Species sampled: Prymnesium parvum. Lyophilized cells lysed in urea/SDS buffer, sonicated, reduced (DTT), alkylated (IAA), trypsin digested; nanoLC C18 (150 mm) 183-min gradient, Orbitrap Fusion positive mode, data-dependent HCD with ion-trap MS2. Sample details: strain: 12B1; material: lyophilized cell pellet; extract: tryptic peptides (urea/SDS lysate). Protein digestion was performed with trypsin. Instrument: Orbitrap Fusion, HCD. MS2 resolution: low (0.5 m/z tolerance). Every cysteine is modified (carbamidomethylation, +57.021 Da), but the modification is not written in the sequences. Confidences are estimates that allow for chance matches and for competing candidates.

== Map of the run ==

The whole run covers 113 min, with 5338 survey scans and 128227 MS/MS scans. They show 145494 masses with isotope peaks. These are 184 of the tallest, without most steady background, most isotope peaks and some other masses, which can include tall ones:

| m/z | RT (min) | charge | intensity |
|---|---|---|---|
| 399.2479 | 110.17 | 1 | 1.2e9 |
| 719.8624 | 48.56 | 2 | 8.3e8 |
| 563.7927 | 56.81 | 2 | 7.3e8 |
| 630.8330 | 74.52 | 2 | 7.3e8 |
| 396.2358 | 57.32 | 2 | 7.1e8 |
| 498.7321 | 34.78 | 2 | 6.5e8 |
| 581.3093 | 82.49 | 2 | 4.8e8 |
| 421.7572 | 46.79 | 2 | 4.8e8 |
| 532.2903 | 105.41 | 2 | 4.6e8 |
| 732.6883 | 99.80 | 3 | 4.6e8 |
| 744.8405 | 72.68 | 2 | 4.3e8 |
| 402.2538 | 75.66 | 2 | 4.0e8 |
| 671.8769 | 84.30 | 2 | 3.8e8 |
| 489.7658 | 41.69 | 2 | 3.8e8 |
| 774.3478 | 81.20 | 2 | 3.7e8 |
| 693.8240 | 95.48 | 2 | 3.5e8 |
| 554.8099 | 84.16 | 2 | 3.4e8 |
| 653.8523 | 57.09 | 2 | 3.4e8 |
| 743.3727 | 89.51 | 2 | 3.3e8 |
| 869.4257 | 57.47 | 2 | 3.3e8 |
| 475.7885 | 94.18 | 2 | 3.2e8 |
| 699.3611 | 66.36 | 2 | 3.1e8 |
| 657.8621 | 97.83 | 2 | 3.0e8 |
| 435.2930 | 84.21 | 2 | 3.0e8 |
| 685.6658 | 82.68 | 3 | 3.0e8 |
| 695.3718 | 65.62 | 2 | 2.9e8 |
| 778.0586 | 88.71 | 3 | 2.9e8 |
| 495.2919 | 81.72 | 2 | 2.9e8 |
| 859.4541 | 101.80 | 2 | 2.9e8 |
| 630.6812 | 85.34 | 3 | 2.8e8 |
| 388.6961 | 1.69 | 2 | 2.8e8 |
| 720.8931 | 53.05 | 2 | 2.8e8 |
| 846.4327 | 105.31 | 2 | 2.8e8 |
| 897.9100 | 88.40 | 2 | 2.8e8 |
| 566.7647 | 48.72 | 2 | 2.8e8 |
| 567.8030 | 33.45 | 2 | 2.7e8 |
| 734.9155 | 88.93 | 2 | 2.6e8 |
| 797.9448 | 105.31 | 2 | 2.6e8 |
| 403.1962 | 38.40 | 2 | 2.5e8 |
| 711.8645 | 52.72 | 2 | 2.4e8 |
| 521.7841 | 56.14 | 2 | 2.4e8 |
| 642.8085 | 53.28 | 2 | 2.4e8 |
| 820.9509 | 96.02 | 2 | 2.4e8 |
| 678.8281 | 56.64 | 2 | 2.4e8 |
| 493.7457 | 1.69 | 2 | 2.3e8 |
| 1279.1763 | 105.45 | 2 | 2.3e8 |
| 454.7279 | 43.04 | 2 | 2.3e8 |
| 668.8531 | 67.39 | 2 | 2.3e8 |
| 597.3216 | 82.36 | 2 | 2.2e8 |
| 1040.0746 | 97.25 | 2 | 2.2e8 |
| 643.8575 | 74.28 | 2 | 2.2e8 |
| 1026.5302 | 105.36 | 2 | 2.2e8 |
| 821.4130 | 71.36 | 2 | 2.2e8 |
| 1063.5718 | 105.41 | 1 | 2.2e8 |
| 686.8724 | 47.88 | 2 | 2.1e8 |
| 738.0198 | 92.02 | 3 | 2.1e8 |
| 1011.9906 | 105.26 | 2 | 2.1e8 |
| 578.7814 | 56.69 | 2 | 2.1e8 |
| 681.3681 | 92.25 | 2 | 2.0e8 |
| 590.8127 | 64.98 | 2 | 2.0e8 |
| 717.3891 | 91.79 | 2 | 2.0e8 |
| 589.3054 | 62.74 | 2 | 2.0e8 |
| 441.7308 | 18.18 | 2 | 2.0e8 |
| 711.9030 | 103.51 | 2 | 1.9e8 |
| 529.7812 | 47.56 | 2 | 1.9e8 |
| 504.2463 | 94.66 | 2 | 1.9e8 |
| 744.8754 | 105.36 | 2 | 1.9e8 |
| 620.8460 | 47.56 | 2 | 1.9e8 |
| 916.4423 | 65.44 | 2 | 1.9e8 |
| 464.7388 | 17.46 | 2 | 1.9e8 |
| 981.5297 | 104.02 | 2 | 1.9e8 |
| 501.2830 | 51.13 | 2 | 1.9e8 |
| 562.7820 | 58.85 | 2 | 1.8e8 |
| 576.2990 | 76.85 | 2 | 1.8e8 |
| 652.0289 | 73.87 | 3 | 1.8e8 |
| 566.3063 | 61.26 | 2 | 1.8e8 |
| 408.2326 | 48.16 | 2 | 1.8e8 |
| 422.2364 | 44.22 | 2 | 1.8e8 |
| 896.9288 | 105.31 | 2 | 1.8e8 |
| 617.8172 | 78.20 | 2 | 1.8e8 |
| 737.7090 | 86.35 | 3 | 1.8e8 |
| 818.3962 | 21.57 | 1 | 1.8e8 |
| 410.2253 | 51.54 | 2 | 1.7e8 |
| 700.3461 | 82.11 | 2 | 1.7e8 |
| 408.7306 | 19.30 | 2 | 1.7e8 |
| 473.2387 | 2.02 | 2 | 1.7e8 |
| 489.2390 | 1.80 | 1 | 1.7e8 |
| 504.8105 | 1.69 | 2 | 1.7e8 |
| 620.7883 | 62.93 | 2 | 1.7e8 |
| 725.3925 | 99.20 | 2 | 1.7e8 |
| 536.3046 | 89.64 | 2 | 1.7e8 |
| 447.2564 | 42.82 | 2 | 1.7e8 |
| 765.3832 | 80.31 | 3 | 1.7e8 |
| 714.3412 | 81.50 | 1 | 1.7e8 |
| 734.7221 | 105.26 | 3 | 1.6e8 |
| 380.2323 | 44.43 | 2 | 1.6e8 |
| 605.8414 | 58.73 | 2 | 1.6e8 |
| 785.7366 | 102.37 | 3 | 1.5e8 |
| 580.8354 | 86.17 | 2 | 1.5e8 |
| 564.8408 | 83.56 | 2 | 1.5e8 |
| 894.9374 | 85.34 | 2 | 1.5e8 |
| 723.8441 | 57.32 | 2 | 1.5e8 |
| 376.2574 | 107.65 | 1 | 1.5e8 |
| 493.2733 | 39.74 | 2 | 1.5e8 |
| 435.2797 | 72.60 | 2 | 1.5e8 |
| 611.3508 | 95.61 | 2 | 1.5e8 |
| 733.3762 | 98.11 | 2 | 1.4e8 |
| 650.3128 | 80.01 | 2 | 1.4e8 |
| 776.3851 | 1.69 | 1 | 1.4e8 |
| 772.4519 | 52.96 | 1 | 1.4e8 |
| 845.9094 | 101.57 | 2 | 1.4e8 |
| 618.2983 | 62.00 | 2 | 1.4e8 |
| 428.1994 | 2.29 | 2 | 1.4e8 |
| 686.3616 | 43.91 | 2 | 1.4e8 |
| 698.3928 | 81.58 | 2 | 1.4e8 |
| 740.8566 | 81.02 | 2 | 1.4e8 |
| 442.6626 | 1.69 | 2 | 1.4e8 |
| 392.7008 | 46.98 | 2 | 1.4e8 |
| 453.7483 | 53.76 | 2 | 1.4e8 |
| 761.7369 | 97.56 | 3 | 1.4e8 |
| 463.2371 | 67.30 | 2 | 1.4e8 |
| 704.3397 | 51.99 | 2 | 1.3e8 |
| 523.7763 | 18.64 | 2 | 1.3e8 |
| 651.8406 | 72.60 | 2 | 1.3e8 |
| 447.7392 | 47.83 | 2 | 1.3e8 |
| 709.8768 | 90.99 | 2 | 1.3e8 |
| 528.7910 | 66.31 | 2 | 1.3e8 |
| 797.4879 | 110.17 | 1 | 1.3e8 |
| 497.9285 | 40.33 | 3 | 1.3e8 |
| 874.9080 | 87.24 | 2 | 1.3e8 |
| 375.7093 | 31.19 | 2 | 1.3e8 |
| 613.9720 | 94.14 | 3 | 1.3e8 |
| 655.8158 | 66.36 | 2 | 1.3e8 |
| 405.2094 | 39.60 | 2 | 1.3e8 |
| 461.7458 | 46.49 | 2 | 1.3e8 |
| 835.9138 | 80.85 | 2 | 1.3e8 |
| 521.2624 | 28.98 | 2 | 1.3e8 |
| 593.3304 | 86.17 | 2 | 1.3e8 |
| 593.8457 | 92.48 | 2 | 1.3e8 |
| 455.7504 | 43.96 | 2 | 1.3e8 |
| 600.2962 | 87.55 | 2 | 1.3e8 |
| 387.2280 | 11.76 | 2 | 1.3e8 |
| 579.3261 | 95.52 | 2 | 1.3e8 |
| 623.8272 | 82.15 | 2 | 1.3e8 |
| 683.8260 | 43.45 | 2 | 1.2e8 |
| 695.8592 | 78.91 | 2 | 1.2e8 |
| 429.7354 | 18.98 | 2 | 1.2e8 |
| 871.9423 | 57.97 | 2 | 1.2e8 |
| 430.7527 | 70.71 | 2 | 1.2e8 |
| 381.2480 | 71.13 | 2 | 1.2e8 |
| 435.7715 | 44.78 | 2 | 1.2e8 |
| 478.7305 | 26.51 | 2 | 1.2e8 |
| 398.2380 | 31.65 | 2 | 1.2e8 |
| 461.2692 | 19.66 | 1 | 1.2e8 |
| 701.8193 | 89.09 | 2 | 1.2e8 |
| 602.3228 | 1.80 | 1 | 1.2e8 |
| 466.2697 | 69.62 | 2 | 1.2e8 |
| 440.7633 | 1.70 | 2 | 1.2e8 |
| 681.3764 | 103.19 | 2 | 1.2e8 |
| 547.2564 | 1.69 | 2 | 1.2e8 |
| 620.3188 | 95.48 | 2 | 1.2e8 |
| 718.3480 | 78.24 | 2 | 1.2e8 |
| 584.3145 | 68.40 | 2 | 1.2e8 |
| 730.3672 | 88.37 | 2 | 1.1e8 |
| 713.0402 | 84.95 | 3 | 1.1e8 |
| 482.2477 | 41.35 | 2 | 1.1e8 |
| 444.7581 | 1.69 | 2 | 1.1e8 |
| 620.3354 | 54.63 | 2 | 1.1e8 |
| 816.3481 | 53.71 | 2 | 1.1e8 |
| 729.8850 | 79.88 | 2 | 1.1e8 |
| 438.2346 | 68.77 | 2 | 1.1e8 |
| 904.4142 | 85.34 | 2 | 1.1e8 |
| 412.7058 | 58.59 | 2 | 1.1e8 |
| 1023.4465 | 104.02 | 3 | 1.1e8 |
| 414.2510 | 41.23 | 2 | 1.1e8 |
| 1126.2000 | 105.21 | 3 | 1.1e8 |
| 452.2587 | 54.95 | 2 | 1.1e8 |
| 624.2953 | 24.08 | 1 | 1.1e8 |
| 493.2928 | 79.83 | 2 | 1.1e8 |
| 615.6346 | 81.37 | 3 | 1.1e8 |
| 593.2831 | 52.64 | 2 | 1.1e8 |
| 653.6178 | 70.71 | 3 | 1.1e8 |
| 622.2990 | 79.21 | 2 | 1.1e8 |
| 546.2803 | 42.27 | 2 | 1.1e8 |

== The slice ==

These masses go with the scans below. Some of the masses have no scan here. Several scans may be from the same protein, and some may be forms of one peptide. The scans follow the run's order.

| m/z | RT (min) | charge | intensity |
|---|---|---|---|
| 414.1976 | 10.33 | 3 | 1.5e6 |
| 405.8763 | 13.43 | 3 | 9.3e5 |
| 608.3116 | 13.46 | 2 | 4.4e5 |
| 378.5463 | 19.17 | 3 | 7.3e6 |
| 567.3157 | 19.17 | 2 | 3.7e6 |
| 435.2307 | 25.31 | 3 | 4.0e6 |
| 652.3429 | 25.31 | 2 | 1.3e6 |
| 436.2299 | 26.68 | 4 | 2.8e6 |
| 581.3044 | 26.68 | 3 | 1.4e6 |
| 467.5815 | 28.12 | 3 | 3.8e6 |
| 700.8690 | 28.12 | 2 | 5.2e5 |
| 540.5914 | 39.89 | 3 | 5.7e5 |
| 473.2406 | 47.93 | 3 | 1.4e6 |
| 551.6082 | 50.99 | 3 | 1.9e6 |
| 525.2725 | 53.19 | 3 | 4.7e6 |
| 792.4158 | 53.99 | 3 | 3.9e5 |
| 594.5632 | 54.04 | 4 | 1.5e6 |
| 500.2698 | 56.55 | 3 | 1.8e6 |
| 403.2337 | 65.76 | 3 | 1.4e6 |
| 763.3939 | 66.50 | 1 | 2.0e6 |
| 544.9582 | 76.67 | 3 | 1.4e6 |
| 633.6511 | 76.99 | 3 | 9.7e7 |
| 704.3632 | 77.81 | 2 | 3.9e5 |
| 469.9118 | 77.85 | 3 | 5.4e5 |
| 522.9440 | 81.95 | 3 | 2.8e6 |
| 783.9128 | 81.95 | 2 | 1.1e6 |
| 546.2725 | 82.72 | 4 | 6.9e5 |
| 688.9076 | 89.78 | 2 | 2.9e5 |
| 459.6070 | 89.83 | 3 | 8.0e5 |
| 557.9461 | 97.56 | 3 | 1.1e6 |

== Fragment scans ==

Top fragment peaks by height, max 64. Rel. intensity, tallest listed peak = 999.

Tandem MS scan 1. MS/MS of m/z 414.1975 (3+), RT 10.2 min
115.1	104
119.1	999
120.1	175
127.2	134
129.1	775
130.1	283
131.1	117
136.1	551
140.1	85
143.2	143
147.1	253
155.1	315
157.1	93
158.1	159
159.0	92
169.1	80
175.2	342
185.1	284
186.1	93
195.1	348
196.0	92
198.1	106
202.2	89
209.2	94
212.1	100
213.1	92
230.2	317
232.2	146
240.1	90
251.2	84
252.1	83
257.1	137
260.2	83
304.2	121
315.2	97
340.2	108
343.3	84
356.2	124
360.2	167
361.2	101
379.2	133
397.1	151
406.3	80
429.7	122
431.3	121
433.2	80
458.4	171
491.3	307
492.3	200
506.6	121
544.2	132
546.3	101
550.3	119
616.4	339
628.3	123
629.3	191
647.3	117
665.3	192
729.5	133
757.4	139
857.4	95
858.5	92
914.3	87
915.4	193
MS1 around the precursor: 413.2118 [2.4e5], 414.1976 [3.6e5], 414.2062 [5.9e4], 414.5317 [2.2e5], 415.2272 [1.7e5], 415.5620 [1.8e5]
Explained peaks: y1 +R = 175.2, y2 +G = 232.2, y3 +Q = 360.2, y4 +M = 491.3, y5 +H = 628.3, y7^2 +GA = 379.2, y8 +T = 857.4, y10^2 +PG = 506.6, b2 +TQ = 230.2, y1-NH3 = 158.1, y3-NH3 = 343.3, a2 = 202.2
Top candidate: TQPGTGAHMQGR
Certainty: 99%
Lower-ranked matches: n/a
Protein: DFDF domain-containing protein (AB1Y20_005389, A0AB34J635)

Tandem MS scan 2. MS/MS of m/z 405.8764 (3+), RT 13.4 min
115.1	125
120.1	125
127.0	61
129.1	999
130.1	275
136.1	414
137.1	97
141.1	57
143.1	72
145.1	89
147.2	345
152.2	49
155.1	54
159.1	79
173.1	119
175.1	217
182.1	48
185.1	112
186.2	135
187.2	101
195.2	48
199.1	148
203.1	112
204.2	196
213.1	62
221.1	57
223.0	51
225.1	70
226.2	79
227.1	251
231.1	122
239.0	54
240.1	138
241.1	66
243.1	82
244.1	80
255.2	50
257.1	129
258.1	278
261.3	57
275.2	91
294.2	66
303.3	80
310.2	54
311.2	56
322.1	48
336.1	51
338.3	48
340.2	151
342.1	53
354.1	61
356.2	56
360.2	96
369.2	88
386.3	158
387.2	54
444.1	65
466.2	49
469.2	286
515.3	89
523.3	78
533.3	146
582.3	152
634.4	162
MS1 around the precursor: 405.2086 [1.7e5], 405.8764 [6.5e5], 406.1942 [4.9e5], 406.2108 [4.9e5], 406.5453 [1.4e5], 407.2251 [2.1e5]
Explained peaks: y1 +K = 147.2, y2 +Q = 275.2, y4 +EE = 533.3, y5 +T = 634.4, b2 +GG = 115.1, b3 +K = 243.1, b4 +P = 340.2, b5 +E = 469.2, b6 +L = 582.3, y1-H2O = 129.1, y3-H2O = 386.3, y4-H2O = 515.3, b3-H2O = 225.1
Top candidate: GGKPELTEEQK
Certainty: 99%
Lower-ranked matches: n/a
Protein: EF-hand domain-containing protein (AB1Y20_008037, A0AB34IT87)

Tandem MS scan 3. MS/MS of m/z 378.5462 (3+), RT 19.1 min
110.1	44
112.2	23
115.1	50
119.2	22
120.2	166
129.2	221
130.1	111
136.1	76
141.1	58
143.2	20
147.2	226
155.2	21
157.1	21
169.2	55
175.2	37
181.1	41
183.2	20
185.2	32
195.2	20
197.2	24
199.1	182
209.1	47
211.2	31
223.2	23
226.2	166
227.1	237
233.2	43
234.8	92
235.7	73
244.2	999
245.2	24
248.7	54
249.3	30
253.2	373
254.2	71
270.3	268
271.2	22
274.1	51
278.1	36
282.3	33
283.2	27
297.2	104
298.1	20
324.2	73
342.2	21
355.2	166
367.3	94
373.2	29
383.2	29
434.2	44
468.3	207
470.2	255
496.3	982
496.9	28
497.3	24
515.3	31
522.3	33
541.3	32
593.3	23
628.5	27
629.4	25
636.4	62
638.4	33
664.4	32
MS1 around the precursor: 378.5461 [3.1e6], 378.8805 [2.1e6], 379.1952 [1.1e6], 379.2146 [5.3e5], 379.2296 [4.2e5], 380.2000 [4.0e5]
Explained peaks: y1 +K = 147.2, y2 +P = 244.2, y4 +PE = 470.2, y5 +A = 541.3, y6 +P = 638.4, b2 +LR = 270.3, b3 +P = 367.3, b4 +E = 496.3, b5 +P = 593.3, b5^2 = 297.2, b6 +A = 664.4, y1-H2O = 129.2, y2-H2O = 226.2, y3-H2O = 355.2, b2-NH3 = 253.2, a4 = 468.3
Top candidate: LRPEPAPEPK
Certainty: 99%
Lower-ranked matches: n/a
Protein: Uncharacterized protein (AB1Y20_003643, A0AB34J7N9)

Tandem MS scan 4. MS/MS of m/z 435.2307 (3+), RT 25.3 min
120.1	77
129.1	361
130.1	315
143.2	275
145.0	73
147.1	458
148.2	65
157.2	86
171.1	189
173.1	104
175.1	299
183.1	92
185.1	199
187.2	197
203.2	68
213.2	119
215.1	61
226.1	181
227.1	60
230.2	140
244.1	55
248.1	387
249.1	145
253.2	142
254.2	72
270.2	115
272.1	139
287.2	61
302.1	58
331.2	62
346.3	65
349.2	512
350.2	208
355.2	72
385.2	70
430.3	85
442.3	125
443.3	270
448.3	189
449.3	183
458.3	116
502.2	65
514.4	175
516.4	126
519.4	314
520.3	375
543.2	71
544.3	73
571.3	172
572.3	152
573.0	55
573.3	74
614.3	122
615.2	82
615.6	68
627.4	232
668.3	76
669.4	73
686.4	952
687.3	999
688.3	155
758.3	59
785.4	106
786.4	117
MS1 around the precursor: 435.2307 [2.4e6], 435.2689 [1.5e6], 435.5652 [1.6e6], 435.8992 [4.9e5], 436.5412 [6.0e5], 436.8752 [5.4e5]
Explained peaks: y1 +K = 147.1, y2 +T = 248.1, y3 +T = 349.2, y4 +V = 448.3, y5 +A = 519.4, b2 +IR = 270.2, b3 +D = 385.2, b4 +G = 442.3, b5 +E = 571.3, b6 +D = 686.4, b7 +V = 785.4, y1-H2O = 129.1, y2-H2O = 230.2, y3-H2O = 331.2, y4-H2O = 430.3, b2-NH3 = 253.2, b6-H2O = 668.3
Top candidate: IRDGEDVAVTTK
Certainty: 99%
Lower-ranked matches: n/a
Protein: DNA/RNA-binding protein Alba-like domain-containing protein (AB1Y20_000557, A0AB34KAF1)

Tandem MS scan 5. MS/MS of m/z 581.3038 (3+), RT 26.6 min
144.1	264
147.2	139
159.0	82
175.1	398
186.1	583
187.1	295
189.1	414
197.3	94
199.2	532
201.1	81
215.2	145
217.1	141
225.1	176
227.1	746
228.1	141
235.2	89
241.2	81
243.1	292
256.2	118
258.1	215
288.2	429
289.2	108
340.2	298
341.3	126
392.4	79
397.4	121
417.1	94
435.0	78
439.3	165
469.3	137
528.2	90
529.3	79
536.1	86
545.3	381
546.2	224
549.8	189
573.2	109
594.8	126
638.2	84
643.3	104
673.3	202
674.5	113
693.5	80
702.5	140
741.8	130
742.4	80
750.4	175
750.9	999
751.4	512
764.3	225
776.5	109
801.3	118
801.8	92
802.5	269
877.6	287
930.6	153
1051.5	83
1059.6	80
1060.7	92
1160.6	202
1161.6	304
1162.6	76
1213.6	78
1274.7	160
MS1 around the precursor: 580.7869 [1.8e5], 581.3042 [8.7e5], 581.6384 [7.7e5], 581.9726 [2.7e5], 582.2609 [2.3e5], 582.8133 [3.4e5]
Against scan 2, the neutral mass is about 526.28 Da heavier. Recurring here: scan 2's b3, b4 and b5. Shifted by that mass: scan 2's y1 to 673.3 (y5 here), y2 to 801.3 (y6 here), y4 to 1059.6 (y8 here), y5 to 1160.6 (y9 here).
Explained peaks: y1 +R = 175.1, y2 +I = 288.2, y3 +E = 417.1, y4 +Q = 545.3, y5 +K = 673.3, y6 +Q = 801.3, y7 +E = 930.6, y8 +E = 1059.6, y9 +T = 1160.6, y12^2 +PEL = 750.9, b3 +GGK = 243.1, b4 +P = 340.2, b5 +E = 469.3, b5^2 = 235.2, y6-H2O^2 = 392.4, y12-NH3^2 = 742.4, b3-H2O = 225.1, b10-H2O = 1051.5, a3 = 215.2, y5+i = 674.5
Top candidate: GGKPELTEEQKQEIR
Certainty: 99%
Lower-ranked matches: n/a
Protein: EF-hand domain-containing protein (AB1Y20_008037, A0AB34IT87)

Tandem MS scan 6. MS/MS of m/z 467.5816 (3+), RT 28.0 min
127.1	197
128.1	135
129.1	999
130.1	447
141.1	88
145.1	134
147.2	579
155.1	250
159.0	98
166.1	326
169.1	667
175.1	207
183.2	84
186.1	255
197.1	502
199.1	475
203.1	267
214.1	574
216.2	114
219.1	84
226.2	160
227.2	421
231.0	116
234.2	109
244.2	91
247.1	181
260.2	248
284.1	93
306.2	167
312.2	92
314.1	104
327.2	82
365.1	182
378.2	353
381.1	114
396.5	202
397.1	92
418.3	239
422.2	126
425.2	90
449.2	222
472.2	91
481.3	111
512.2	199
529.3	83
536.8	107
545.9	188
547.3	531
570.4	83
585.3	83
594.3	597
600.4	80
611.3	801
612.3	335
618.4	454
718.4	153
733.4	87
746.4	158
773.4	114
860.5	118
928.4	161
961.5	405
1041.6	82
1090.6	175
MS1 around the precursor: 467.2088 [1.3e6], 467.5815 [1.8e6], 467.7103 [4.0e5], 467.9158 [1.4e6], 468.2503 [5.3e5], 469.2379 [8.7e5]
Explained peaks: y1 +K = 147.2, y2 +L = 260.2, y3^2 +A = 166.1, y4 +S = 418.3, y5 +E = 547.3, y6 +A = 618.4, y7 +K = 746.4, y8 +N = 860.5, y9 +T = 961.5, y9^2 = 481.3, y10 +E = 1090.6, y10^2 = 545.9, y11^2 +P = 594.3, b2 +VN = 214.1, y1-H2O = 129.1, y5-H2O = 529.3, y6-H2O = 600.4, b2-NH3 = 197.1, a2 = 186.1
Top candidate: VNPETNKAESALK
Certainty: 99%
Lower-ranked matches: n/a
Protein: Uncharacterized protein (AB1Y20_013836, A0AB34IE32)

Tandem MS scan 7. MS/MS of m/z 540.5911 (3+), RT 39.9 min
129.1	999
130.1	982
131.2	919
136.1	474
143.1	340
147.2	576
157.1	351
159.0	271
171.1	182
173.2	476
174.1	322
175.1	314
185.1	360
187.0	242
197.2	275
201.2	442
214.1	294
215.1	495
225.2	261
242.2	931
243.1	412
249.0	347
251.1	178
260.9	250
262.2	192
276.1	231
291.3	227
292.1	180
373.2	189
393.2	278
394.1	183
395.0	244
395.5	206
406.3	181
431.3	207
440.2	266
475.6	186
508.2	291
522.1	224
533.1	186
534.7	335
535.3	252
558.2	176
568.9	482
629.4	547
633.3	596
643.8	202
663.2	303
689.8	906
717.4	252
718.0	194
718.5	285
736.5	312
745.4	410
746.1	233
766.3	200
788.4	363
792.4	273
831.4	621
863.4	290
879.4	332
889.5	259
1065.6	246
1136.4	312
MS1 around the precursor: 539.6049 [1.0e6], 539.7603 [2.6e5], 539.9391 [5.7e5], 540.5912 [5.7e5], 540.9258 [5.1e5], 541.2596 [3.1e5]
Explained peaks: y3 +CAR = 406.3, y4 +E = 535.3, y5 +K = 663.2, y6 +E = 792.4, y7 +A = 863.4, y8^2 +S = 475.6, y9 +D = 1065.6, y9^2 = 533.1, y10 +A = 1136.4, y10^2 = 568.9, y11^2 +E = 633.3, y12^2 +L = 689.8, b2 +LQ = 242.2, y1-H2O = 157.1, b2-NH3 = 225.2, a2 = 214.1, precursor-H2O^3 = 534.7
Top candidate: LQLEADSAEKECAR
Certainty: 99%
Lower-ranked matches: n/a
Protein: IFT81 calponin homology domain-containing protein (AB1Y20_018309, A0AB34JN06)

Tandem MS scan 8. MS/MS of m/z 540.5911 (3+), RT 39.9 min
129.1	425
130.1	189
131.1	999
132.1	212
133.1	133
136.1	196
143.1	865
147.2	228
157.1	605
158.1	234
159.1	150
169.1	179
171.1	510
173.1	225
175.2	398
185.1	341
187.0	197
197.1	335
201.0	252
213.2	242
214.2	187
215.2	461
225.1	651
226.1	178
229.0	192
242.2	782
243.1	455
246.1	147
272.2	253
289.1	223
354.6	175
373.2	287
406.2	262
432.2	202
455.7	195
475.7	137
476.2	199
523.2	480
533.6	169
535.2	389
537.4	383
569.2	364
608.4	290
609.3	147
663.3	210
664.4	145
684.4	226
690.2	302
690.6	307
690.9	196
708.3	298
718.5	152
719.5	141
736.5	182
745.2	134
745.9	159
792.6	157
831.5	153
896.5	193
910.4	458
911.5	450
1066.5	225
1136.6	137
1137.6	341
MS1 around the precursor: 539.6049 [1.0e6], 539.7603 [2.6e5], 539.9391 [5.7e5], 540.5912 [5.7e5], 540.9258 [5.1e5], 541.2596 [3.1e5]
The same precursor as scan 7 and at about the same time. The peaks in common include that scan's b2, y3, y4, y5, y6, y10, y10^2 and y12^2.
Explained peaks: y1 +R = 175.2, y2 +A = 246.1, y3 +C = 406.2, y4 +E = 535.2, y5 +K = 663.3, y6 +E = 792.6, y7^2 +A = 432.2, y8^2 +S = 476.2, y9^2 +D = 533.6, y10 +A = 1136.6, y10^2 = 569.2, y12^2 +LE = 690.2, b2 +LQ = 242.2, y1-H2O = 157.1, b2-NH3 = 225.1, b5-H2O = 537.4
Top candidate: LQLEADSAEKECAR
Certainty: 99%
Lower-ranked matches: n/a
Protein: IFT81 calponin homology domain-containing protein (AB1Y20_018309, A0AB34JN06)

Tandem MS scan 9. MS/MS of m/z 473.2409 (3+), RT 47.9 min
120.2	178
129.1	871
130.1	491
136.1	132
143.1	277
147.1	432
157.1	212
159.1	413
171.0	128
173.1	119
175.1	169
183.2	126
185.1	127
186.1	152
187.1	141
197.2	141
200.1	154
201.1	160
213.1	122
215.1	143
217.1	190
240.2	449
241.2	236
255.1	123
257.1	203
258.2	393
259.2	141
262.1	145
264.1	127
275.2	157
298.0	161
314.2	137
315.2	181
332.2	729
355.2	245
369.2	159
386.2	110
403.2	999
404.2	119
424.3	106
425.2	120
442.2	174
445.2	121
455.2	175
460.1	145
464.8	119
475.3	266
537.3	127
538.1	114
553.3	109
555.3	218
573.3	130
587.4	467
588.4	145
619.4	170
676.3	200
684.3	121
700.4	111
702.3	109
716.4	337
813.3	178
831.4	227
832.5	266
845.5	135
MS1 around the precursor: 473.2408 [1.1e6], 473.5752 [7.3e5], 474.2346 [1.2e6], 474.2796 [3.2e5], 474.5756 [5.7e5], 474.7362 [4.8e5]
Explained peaks: y1 +K = 147.1, y2 +Q = 275.2, y3 +G = 332.2, y4 +A = 403.2, y6 +LA = 587.4, y7 +E = 716.4, y8 +E = 845.5, b2 +EK = 258.2, b5 +DSI = 573.3, b6 +E = 702.3, b7 +E = 831.4, y1-H2O = 129.1, y2-H2O = 257.1, y3-H2O = 314.2, y3-NH3 = 315.2, y4-NH3 = 386.2, b2-H2O = 240.2, b3-H2O = 355.2, b4-H2O = 442.2, b5-H2O = 555.3, b7-H2O = 813.3, y4+i = 404.2, y6+i = 588.4
Top candidate: EKDSIEELAAGQK
Certainty: 98%
Lower-ranked matches: n/a
Protein: Uncharacterized protein (AB1Y20_004799, A0AB34IZ53)

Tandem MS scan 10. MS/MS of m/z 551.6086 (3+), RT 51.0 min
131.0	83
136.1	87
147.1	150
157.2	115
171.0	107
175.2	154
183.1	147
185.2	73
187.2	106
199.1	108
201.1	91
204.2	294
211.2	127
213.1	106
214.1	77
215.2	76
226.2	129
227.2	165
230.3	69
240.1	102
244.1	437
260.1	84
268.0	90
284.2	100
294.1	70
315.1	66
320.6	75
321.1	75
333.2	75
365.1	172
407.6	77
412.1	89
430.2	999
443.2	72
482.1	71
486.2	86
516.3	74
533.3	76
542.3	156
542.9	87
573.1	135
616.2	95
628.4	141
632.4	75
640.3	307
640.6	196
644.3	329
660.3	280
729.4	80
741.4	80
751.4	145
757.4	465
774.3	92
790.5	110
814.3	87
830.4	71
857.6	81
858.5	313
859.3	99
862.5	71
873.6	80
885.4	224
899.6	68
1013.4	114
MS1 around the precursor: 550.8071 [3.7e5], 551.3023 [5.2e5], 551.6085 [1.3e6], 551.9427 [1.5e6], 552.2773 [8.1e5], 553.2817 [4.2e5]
Explained peaks: y1 +K = 147.1, y2 +G = 204.2, y3 +E = 333.2, y4 +P = 430.2, y6 +PL = 640.3, y6^2 = 320.6, b4 = 516.3, b5 +G = 573.1, b6 +A = 644.3, b7 +I = 757.4, b8 +Q = 885.4, b8^2 = 443.2, b9 +Q = 1013.4, y3-H2O = 315.1, y7-NH3 = 751.4
Top candidate: ACFHGAIQQPLPEGK
Certainty: 99%
Lower-ranked matches: n/a
Protein: Uncharacterized protein (AB1Y20_010715, A0AB34ISY0)

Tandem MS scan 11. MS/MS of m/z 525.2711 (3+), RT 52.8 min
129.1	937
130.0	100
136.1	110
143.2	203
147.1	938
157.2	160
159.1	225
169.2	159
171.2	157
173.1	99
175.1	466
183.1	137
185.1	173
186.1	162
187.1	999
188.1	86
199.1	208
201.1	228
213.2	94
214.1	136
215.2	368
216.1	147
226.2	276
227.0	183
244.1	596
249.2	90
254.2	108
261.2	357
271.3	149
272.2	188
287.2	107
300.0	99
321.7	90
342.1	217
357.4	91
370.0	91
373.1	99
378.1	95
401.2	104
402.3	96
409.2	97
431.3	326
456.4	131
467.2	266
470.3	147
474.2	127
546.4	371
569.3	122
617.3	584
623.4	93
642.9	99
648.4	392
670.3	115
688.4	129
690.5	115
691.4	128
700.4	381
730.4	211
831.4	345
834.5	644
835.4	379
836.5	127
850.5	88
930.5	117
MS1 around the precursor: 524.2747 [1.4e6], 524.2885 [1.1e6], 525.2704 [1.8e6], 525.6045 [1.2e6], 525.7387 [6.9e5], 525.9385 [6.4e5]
Explained peaks: y1 +K = 147.1, y2 +N = 261.2, y4 +GL = 431.3, y5 +D = 546.4, y6 +A = 617.3, y7 +L = 730.4, y8 +T = 831.4, y9 +V = 930.5, y13^2 = 700.4, b2 +SS = 175.1, b3 +P = 272.2, b4 +E = 401.2, y1-H2O = 129.1, b3-H2O = 254.2, b9-H2O^2 = 470.3, b13-H2O^2 = 648.4, a3 = 244.1, a4 = 373.1
Top candidate: SSPEDKVTLADGLNK
Certainty: 99%
Lower-ranked matches: n/a
Protein: Cation-transporting P-type ATPase N-terminal domain-containing protein (AB1Y20_012742, A0AB34IM98)

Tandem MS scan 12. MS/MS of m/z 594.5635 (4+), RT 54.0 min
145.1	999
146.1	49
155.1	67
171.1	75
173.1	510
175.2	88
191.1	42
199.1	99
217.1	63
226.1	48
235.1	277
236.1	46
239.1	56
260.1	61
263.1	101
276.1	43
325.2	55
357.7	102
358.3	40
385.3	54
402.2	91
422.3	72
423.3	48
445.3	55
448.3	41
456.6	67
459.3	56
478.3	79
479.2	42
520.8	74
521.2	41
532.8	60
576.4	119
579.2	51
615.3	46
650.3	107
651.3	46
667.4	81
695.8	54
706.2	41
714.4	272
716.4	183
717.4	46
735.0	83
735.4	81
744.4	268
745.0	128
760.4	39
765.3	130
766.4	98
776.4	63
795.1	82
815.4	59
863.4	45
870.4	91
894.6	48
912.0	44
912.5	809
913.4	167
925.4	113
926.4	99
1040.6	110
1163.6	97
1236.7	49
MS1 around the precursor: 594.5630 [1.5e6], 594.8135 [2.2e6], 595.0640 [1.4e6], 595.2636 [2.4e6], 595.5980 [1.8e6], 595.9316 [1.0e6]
Explained peaks: y1 +R = 175.2, y3 +LN = 402.2, y6 +PTN = 714.4, y6^2 = 357.7, y7 +T = 815.4, y8 +P = 912.5, y9 +K = 1040.6, y9^2 = 520.8, y12^2 +PPV = 667.4, y13^2 +G = 695.8, y14^2 +P = 744.4, y15^2 +T = 795.1, y16^2 +H = 863.4, b2 +TA = 173.1, b3 +S = 260.1, b7 = 650.3, y8-H2O = 894.6, b2-H2O = 155.1, b9-H2O = 870.4, a2 = 145.1, a6 = 459.3, y21^3 or y14-H2O^2 = 735.4, b7+i = 651.3, y8+i = 913.4
Top candidate: TASGIGYHTPGPPVKPTPTNLNR
Certainty: 99%
Lower-ranked matches: n/a
Protein: Cation-transporting P-type ATPase N-terminal domain-containing protein (AB1Y20_012742, A0AB34IM98)

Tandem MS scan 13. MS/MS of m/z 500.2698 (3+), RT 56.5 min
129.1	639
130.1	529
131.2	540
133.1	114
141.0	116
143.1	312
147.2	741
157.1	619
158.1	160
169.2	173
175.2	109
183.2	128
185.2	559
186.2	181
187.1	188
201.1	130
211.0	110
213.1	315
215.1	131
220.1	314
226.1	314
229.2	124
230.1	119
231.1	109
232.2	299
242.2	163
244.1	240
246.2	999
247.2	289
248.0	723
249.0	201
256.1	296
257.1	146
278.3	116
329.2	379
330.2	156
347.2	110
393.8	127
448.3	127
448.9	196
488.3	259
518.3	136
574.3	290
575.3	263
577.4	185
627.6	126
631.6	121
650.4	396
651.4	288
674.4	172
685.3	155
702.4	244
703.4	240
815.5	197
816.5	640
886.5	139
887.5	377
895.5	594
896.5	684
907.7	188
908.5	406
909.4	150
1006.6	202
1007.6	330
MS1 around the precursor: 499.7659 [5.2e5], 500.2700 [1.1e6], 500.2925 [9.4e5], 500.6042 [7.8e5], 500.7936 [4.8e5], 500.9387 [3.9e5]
Explained peaks: y1 +K = 147.2, y2 +V = 246.2, y6 = 685.3, y8 +PI = 895.5, y8^2 = 448.3, b2 +SC = 248.0, b3 +V = 347.2, b12^2 = 627.6, y1-H2O = 129.1, y2-NH3 = 229.2, b3-H2O = 329.2, a2 = 220.1
Top candidate: SCVSGIPIRPADVK
Certainty: 90%
Lower-ranked matches: n/a
Protein: Uncharacterized protein (AB1Y20_018509, A0AB34JRM8)

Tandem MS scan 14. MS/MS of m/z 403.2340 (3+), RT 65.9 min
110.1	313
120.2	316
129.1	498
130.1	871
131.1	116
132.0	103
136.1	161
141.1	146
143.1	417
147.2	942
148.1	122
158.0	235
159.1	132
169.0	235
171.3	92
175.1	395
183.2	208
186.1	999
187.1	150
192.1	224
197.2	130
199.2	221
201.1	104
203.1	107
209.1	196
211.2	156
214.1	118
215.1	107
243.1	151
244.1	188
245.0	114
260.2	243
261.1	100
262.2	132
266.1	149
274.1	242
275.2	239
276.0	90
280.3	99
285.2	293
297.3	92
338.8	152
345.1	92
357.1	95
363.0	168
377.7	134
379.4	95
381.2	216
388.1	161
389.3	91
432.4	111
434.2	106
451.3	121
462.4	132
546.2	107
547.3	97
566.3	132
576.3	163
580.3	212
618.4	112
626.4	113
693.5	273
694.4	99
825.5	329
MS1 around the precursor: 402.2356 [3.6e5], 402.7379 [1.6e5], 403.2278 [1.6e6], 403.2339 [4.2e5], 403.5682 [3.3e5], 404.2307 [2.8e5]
Explained peaks: nothing assigned
Top candidate: no confident match

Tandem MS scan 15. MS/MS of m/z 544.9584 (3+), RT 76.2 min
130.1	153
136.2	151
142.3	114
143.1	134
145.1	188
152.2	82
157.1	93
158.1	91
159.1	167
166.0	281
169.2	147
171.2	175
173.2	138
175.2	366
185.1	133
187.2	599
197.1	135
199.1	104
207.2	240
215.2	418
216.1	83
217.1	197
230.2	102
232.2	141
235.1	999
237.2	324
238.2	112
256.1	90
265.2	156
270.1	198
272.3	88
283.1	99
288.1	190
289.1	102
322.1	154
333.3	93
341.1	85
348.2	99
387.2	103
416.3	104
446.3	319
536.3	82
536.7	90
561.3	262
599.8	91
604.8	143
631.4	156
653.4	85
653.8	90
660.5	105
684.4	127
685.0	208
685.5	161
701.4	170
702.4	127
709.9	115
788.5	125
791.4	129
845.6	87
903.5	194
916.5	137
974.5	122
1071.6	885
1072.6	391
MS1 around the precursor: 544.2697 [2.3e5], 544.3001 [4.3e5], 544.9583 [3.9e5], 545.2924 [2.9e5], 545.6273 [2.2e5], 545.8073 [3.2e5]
Explained peaks: y1 +R = 175.2, y2 +I = 288.1, y3^2 +G = 173.2, y4 +T = 446.3, y5 +D = 561.3, y7 +NL = 788.5, y8 +D = 903.5, y9 +A = 974.5, y10 +P = 1071.6, y10^2 = 536.3, y11^2 +H = 604.8, y12^2 +P = 653.8, y13^2 +I = 709.9, b2 +LT = 215.2, b8 = 845.6, y1-H2O = 157.1, b2-H2O = 197.1, a2 = 187.2, a6 = 631.4
Top candidate: LTIPHPADNLDTGIR
Certainty: 99%
Lower-ranked matches: n/a
Protein: WW domain-containing protein (AB1Y20_004479, A0AB34IZC7)

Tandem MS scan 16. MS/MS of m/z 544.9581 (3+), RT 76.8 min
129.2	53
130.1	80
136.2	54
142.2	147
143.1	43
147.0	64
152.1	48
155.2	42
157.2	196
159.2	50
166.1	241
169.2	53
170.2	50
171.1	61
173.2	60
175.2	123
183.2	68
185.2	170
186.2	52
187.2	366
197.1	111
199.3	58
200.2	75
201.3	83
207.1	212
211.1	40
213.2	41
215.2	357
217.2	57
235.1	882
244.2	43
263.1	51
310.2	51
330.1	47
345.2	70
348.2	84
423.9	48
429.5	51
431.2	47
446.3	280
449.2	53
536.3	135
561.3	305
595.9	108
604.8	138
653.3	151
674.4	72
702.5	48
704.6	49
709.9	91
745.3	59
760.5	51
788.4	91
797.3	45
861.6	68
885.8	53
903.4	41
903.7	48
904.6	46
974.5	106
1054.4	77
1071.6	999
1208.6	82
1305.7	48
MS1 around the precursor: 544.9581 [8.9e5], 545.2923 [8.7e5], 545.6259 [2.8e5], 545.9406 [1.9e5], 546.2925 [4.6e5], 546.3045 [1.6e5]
Same precursor as scan 15. The peaks in common include that scan's y7, y8, y9, y10, y10^2, y11^2, y12^2 and y13^2.
Explained peaks: y1 +R = 175.2, y3 +GI = 345.2, y3^2 = 173.2, y4 +T = 446.3, y5 +D = 561.3, y6 +L = 674.4, y7 +N = 788.4, y8 +D = 903.4, y9 +A = 974.5, y10 +P = 1071.6, y10^2 = 536.3, y11 +H = 1208.6, y11^2 = 604.8, y12 +P = 1305.7, y12^2 = 653.3, y13^2 +I = 709.9, y14^2 +T = 760.5, b2 +LT = 215.2, y1-H2O = 157.2, y11-H2O^2 = 595.9, b2-H2O = 197.1, b3-H2O = 310.2, a2 = 187.2
Top candidate: LTIPHPADNLDTGIR
Certainty: 99%
Lower-ranked matches: n/a
Protein: WW domain-containing protein (AB1Y20_004479, A0AB34IZC7)

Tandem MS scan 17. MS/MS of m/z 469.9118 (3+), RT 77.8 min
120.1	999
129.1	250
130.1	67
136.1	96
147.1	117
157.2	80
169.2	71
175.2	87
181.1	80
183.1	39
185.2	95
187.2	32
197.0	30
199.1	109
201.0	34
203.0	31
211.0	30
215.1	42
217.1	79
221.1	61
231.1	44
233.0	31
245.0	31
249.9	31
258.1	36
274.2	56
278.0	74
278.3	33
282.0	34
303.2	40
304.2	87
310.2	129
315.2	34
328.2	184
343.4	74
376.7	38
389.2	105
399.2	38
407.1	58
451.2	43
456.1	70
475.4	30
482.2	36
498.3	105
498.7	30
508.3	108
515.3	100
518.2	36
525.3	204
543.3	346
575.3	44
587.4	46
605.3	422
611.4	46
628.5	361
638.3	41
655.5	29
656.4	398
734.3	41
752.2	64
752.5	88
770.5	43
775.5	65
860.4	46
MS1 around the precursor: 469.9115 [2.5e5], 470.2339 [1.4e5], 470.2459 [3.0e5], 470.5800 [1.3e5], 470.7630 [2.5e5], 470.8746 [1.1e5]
Explained peaks: y1 +K = 147.1, y2 +M = 278.0, y3 +E = 407.1, y4 +T = 508.3, y5 +P = 605.3, y6 +F = 752.5, y6^2 = 376.7, b5 = 543.3, b6 +I = 656.4, y3-H2O = 389.2, y5-H2O = 587.4, b5-H2O = 525.3, a3 = 315.2, a5 = 515.3, a1 or y1-H2O = 129.1, imm(F) = 120.1
Top candidate: RGELSIFPTEMK
Certainty: 99%
Lower-ranked matches: n/a
Protein: Lysine--tRNA ligase (AB1Y20_018299, A0AB34JPL7)

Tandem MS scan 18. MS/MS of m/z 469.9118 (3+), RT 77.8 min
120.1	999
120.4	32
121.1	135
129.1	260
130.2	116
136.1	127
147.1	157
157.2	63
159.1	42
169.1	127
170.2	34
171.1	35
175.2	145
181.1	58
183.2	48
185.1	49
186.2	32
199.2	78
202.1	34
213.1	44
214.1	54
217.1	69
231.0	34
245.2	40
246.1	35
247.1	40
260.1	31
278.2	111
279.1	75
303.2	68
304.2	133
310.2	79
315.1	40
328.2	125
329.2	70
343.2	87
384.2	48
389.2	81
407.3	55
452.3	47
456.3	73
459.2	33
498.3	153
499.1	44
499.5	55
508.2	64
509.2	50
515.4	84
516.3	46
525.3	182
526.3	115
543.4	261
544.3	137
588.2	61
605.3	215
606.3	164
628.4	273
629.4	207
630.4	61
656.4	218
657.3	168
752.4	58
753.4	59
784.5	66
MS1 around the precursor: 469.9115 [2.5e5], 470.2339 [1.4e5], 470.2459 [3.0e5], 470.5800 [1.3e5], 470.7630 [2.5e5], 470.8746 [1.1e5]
Same precursor as scan 17 and at about the same time. Recurring here: that scan's b5, b6, y1, y2, y3, y4, y5 and y6.
Explained peaks: y1 +K = 147.1, y2 +M = 278.2, y3 +E = 407.3, y4 +T = 508.2, y5 +P = 605.3, y6 +F = 752.4, b2 +RG = 214.1, b3 +E = 343.2, b4 +L = 456.3, b5 +S = 543.4, b6 +I = 656.4, y2-H2O = 260.1, y3-H2O = 389.2, b5-H2O = 525.3, a1 or y1-H2O = 129.1, imm(F) = 120.1
Top candidate: RGELSIFPTEMK
Certainty: 99%
Lower-ranked matches: n/a
Protein: Lysine--tRNA ligase (AB1Y20_018299, A0AB34JPL7)

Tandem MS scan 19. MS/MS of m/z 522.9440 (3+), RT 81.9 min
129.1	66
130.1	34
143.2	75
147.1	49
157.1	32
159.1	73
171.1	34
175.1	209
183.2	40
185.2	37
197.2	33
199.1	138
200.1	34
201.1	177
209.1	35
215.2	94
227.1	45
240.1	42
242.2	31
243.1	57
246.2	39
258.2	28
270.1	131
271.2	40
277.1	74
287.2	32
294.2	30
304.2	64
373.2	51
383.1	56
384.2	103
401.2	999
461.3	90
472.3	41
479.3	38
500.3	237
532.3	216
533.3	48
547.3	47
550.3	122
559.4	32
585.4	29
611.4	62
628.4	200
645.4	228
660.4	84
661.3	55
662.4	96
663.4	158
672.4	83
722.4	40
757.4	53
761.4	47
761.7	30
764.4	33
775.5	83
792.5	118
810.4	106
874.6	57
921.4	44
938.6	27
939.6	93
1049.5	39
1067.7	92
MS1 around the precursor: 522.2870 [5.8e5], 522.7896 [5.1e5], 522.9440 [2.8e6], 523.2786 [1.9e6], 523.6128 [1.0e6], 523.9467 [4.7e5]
Explained peaks: y1 +R = 175.1, y2 +E = 304.2, y3 +P = 401.2, y3^2 = 201.1, y4 +V = 500.3, y5 +Q = 628.4, y6 +E = 757.4, b2 +EL = 243.1, b4 +VH = 479.3, b5 +A = 550.3, b6 +L = 663.4, b7 +F = 810.4, b8 +E = 939.6, b9 +Q = 1067.7, y1-H2O = 157.1, y2-NH3 = 287.2, y3-NH3 = 384.2, b5-H2O = 532.3, b6-H2O = 645.4, b7-H2O = 792.5, a2 = 215.2, b4-H2O or b8-H2O^2 = 461.3, b5-H2O+i = 533.3
Top candidate: ELVHALFEQVPER
Certainty: 99%
Lower-ranked matches: n/a
Protein: Large ribosomal subunit protein bL17c (AB1Y20_016453, A0AB34IF81)

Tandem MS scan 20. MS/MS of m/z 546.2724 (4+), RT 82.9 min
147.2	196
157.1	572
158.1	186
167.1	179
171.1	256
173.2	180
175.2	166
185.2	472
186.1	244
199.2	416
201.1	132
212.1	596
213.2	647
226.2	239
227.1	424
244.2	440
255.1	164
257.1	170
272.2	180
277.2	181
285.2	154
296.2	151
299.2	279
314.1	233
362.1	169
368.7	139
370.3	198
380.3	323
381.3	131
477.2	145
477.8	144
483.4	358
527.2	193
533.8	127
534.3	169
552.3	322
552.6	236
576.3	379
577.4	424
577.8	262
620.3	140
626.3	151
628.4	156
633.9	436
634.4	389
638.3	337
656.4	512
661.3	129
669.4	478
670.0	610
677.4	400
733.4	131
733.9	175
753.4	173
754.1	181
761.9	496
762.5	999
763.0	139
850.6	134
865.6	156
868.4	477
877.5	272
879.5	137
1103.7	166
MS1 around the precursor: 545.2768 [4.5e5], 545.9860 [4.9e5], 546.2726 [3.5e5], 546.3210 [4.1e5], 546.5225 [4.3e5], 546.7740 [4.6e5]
Explained peaks: y1 +K = 147.2, y2 +P = 244.2, y5 +GFK = 576.3, y6 +T = 677.4, y8 +SL = 877.5, y10 +PE = 1103.7, y10^2 = 552.3, b3 +ELH = 380.3, b4 +F = 527.2, b5 +E = 656.4, b7 +PD = 868.4, b8^2 +P = 483.4, b3-H2O = 362.1, b5-H2O = 638.3, a5 = 628.4, y2-H2O or b2-NH3 = 226.2, b6 or b13^2 = 753.4
Top candidate: ELHFEPDPNPESLTGFKPK
Certainty: 99%
Lower-ranked matches: n/a
Protein: Cation-transporting P-type ATPase N-terminal domain-containing protein (AB1Y20_012742, A0AB34IM98)

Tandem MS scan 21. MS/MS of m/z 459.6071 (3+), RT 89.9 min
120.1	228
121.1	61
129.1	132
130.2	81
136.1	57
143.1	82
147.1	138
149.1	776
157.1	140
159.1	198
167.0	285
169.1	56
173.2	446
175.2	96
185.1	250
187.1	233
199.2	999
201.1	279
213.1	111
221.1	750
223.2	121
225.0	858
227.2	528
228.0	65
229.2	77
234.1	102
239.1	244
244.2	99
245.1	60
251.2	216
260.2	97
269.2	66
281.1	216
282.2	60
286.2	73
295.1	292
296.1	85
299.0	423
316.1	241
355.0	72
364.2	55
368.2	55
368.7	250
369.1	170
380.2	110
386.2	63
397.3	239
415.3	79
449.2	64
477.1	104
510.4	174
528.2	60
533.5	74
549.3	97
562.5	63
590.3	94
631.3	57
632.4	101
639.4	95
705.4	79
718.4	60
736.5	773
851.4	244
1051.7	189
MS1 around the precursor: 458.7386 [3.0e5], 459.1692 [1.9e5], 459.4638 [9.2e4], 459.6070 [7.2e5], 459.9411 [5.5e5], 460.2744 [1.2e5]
Explained peaks: y1 +K = 147.1, y2 +L = 260.2, y3 +H = 397.3, y4 +L = 510.4, y5 +E = 639.4, y6 +P = 736.5, y6^2 = 368.7, y7 +D = 851.4, y9 +SL = 1051.7, y11^2 +LV = 632.4, b2 +LL = 227.2, y1-H2O = 129.1, y3-NH3 = 380.2, y6-H2O = 718.4, a2 = 199.2
Top candidate: LLVSLDPELHLK
Certainty: 99%
Lower-ranked matches: n/a
Protein: Uncharacterized protein (AB1Y20_004799, A0AB34IZ53)

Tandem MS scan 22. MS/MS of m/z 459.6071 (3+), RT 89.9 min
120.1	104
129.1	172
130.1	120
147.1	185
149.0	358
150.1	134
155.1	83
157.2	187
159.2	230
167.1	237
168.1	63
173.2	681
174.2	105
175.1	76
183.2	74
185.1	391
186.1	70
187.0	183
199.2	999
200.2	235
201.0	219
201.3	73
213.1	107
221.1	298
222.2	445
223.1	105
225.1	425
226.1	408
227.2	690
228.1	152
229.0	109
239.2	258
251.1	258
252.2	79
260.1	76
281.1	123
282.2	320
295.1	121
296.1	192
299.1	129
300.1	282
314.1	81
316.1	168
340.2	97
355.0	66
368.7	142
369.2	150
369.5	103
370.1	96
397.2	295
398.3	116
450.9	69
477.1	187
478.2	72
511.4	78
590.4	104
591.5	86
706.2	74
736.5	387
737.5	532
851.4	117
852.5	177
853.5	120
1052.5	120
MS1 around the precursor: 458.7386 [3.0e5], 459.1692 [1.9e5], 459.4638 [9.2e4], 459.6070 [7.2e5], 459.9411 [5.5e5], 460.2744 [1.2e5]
The same precursor as scan 21 and at about the same time. Shared peaks include scan 21's b2, y1, y2, y3, y6, y6^2 and y7.
Explained peaks: y1 +K = 147.1, y2 +L = 260.1, y3 +H = 397.2, y6 +PEL = 736.5, y6^2 = 368.7, y7 +D = 851.4, b2 +LL = 227.2, y1-H2O = 129.1, a2 = 199.2
Top candidate: LLVSLDPELHLK
Certainty: 99%
Lower-ranked matches: n/a
Protein: Uncharacterized protein (AB1Y20_004799, A0AB34IZ53)

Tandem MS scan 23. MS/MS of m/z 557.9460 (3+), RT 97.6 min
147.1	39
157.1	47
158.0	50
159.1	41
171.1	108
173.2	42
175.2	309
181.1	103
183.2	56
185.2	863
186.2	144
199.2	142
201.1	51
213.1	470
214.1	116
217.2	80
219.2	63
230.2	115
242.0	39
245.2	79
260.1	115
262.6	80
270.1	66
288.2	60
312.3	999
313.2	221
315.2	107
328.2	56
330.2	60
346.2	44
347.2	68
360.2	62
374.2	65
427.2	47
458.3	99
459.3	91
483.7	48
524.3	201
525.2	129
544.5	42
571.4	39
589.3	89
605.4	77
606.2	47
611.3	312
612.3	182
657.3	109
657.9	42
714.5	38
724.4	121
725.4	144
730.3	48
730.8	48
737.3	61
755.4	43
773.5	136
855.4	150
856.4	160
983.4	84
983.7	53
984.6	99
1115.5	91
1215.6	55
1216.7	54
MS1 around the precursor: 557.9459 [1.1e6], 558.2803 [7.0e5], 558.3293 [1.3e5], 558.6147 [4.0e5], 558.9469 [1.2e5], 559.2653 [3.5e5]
Explained peaks: y1 +R = 175.2, y2 +H = 312.3, y3 +D = 427.2, y4 +P = 524.3, y4^2 = 262.6, y5 +S = 611.3, y6 +L = 724.4, y7 +M = 855.4, y8 +Q = 983.4, y10 +TM = 1215.6, y12^2 +FP = 730.3, b2 +LV = 213.1, b3 +F = 360.2, a2 = 185.2
Top candidate: LVFPTMQMLSPDHR
Certainty: 99%
Lower-ranked matches: n/a
Protein: Lysine 2,3-aminomutase (AB1Y20_007587, A0AB34IVN3)

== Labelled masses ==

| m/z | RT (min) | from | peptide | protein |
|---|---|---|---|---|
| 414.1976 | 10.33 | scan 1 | TQPGTGAHMQGR | DFDF domain-containing protein (A0AB34J635) |
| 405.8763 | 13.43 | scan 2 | GGKPELTEEQK | EF-hand domain-containing protein (A0AB34IT87) |
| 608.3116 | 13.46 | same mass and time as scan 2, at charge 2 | GGKPELTEEQK | EF-hand domain-containing protein (A0AB34IT87) |
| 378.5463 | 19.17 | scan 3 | LRPEPAPEPK | Uncharacterized protein (A0AB34J7N9) |
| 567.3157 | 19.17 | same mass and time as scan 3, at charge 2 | LRPEPAPEPK | Uncharacterized protein (A0AB34J7N9) |
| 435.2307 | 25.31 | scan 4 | IRDGEDVAVTTK | DNA/RNA-binding protein Alba-like domain-containing protein (A0AB34KAF1) |
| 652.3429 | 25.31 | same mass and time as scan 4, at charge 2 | IRDGEDVAVTTK | DNA/RNA-binding protein Alba-like domain-containing protein (A0AB34KAF1) |
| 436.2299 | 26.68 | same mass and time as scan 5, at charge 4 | GGKPELTEEQKQEIR | EF-hand domain-containing protein (A0AB34IT87) |
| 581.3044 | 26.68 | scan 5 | GGKPELTEEQKQEIR | EF-hand domain-containing protein (A0AB34IT87) |
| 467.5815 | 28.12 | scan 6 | VNPETNKAESALK | Uncharacterized protein (A0AB34IE32) |
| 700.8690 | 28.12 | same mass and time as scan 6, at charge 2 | VNPETNKAESALK | Uncharacterized protein (A0AB34IE32) |
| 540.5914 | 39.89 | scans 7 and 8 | LQLEADSAEKECAR | IFT81 calponin homology domain-containing protein (A0AB34JN06) |
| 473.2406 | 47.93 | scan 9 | EKDSIEELAAGQK | Uncharacterized protein (A0AB34IZ53) |
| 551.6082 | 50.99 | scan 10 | ACFHGAIQQPLPEGK | Uncharacterized protein (A0AB34ISY0) |
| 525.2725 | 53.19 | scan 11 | SSPEDKVTLADGLNK | Cation-transporting P-type ATPase N-terminal domain-containing protein (A0AB34IM98) |
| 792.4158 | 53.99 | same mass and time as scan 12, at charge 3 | TASGIGYHTPGPPVKPTPTNLNR | Cation-transporting P-type ATPase N-terminal domain-containing protein (A0AB34IM98) |
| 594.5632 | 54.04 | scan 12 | TASGIGYHTPGPPVKPTPTNLNR | Cation-transporting P-type ATPase N-terminal domain-containing protein (A0AB34IM98) |
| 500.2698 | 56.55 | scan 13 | SCVSGIPIRPADVK | Uncharacterized protein (A0AB34JRM8) |
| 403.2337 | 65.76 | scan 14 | unassigned | - |
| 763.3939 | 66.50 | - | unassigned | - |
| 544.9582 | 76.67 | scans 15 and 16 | LTIPHPADNLDTGIR | WW domain-containing protein (A0AB34IZC7) |
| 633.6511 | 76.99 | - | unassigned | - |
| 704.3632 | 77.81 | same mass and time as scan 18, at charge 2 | RGELSIFPTEMK | Lysine--tRNA ligase (A0AB34JPL7) |
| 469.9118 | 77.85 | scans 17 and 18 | RGELSIFPTEMK | Lysine--tRNA ligase (A0AB34JPL7) |
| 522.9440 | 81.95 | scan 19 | ELVHALFEQVPER | Large ribosomal subunit protein bL17c (A0AB34IF81) |
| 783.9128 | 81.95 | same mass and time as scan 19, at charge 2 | ELVHALFEQVPER | Large ribosomal subunit protein bL17c (A0AB34IF81) |
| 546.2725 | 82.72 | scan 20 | ELHFEPDPNPESLTGFKPK | Cation-transporting P-type ATPase N-terminal domain-containing protein (A0AB34IM98) |
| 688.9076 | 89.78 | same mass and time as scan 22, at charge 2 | LLVSLDPELHLK | Uncharacterized protein (A0AB34IZ53) |
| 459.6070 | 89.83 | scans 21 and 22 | LLVSLDPELHLK | Uncharacterized protein (A0AB34IZ53) |
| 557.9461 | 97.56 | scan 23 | LVFPTMQMLSPDHR | Lysine 2,3-aminomutase (A0AB34IVN3) |

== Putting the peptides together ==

- Scans 2 and 5: 2 peptides of EF-hand domain-containing protein (AB1Y20_008037, A0AB34IT87). These scans cover residues 16-30 of its 168 residues.
- Scans 9, 21 and 22: 2 peptides of Uncharacterized protein (AB1Y20_004799, A0AB34IZ53). These scans cover residues 66-78 and 372-383 of its 550 residues.
- Scans 11, 12 and 20: 3 peptides of Cation-transporting P-type ATPase N-terminal domain-containing protein (AB1Y20_012742, A0AB34IM98). These scans cover residues 651-669, 713-727 and 1080-1102 of its 1106 residues.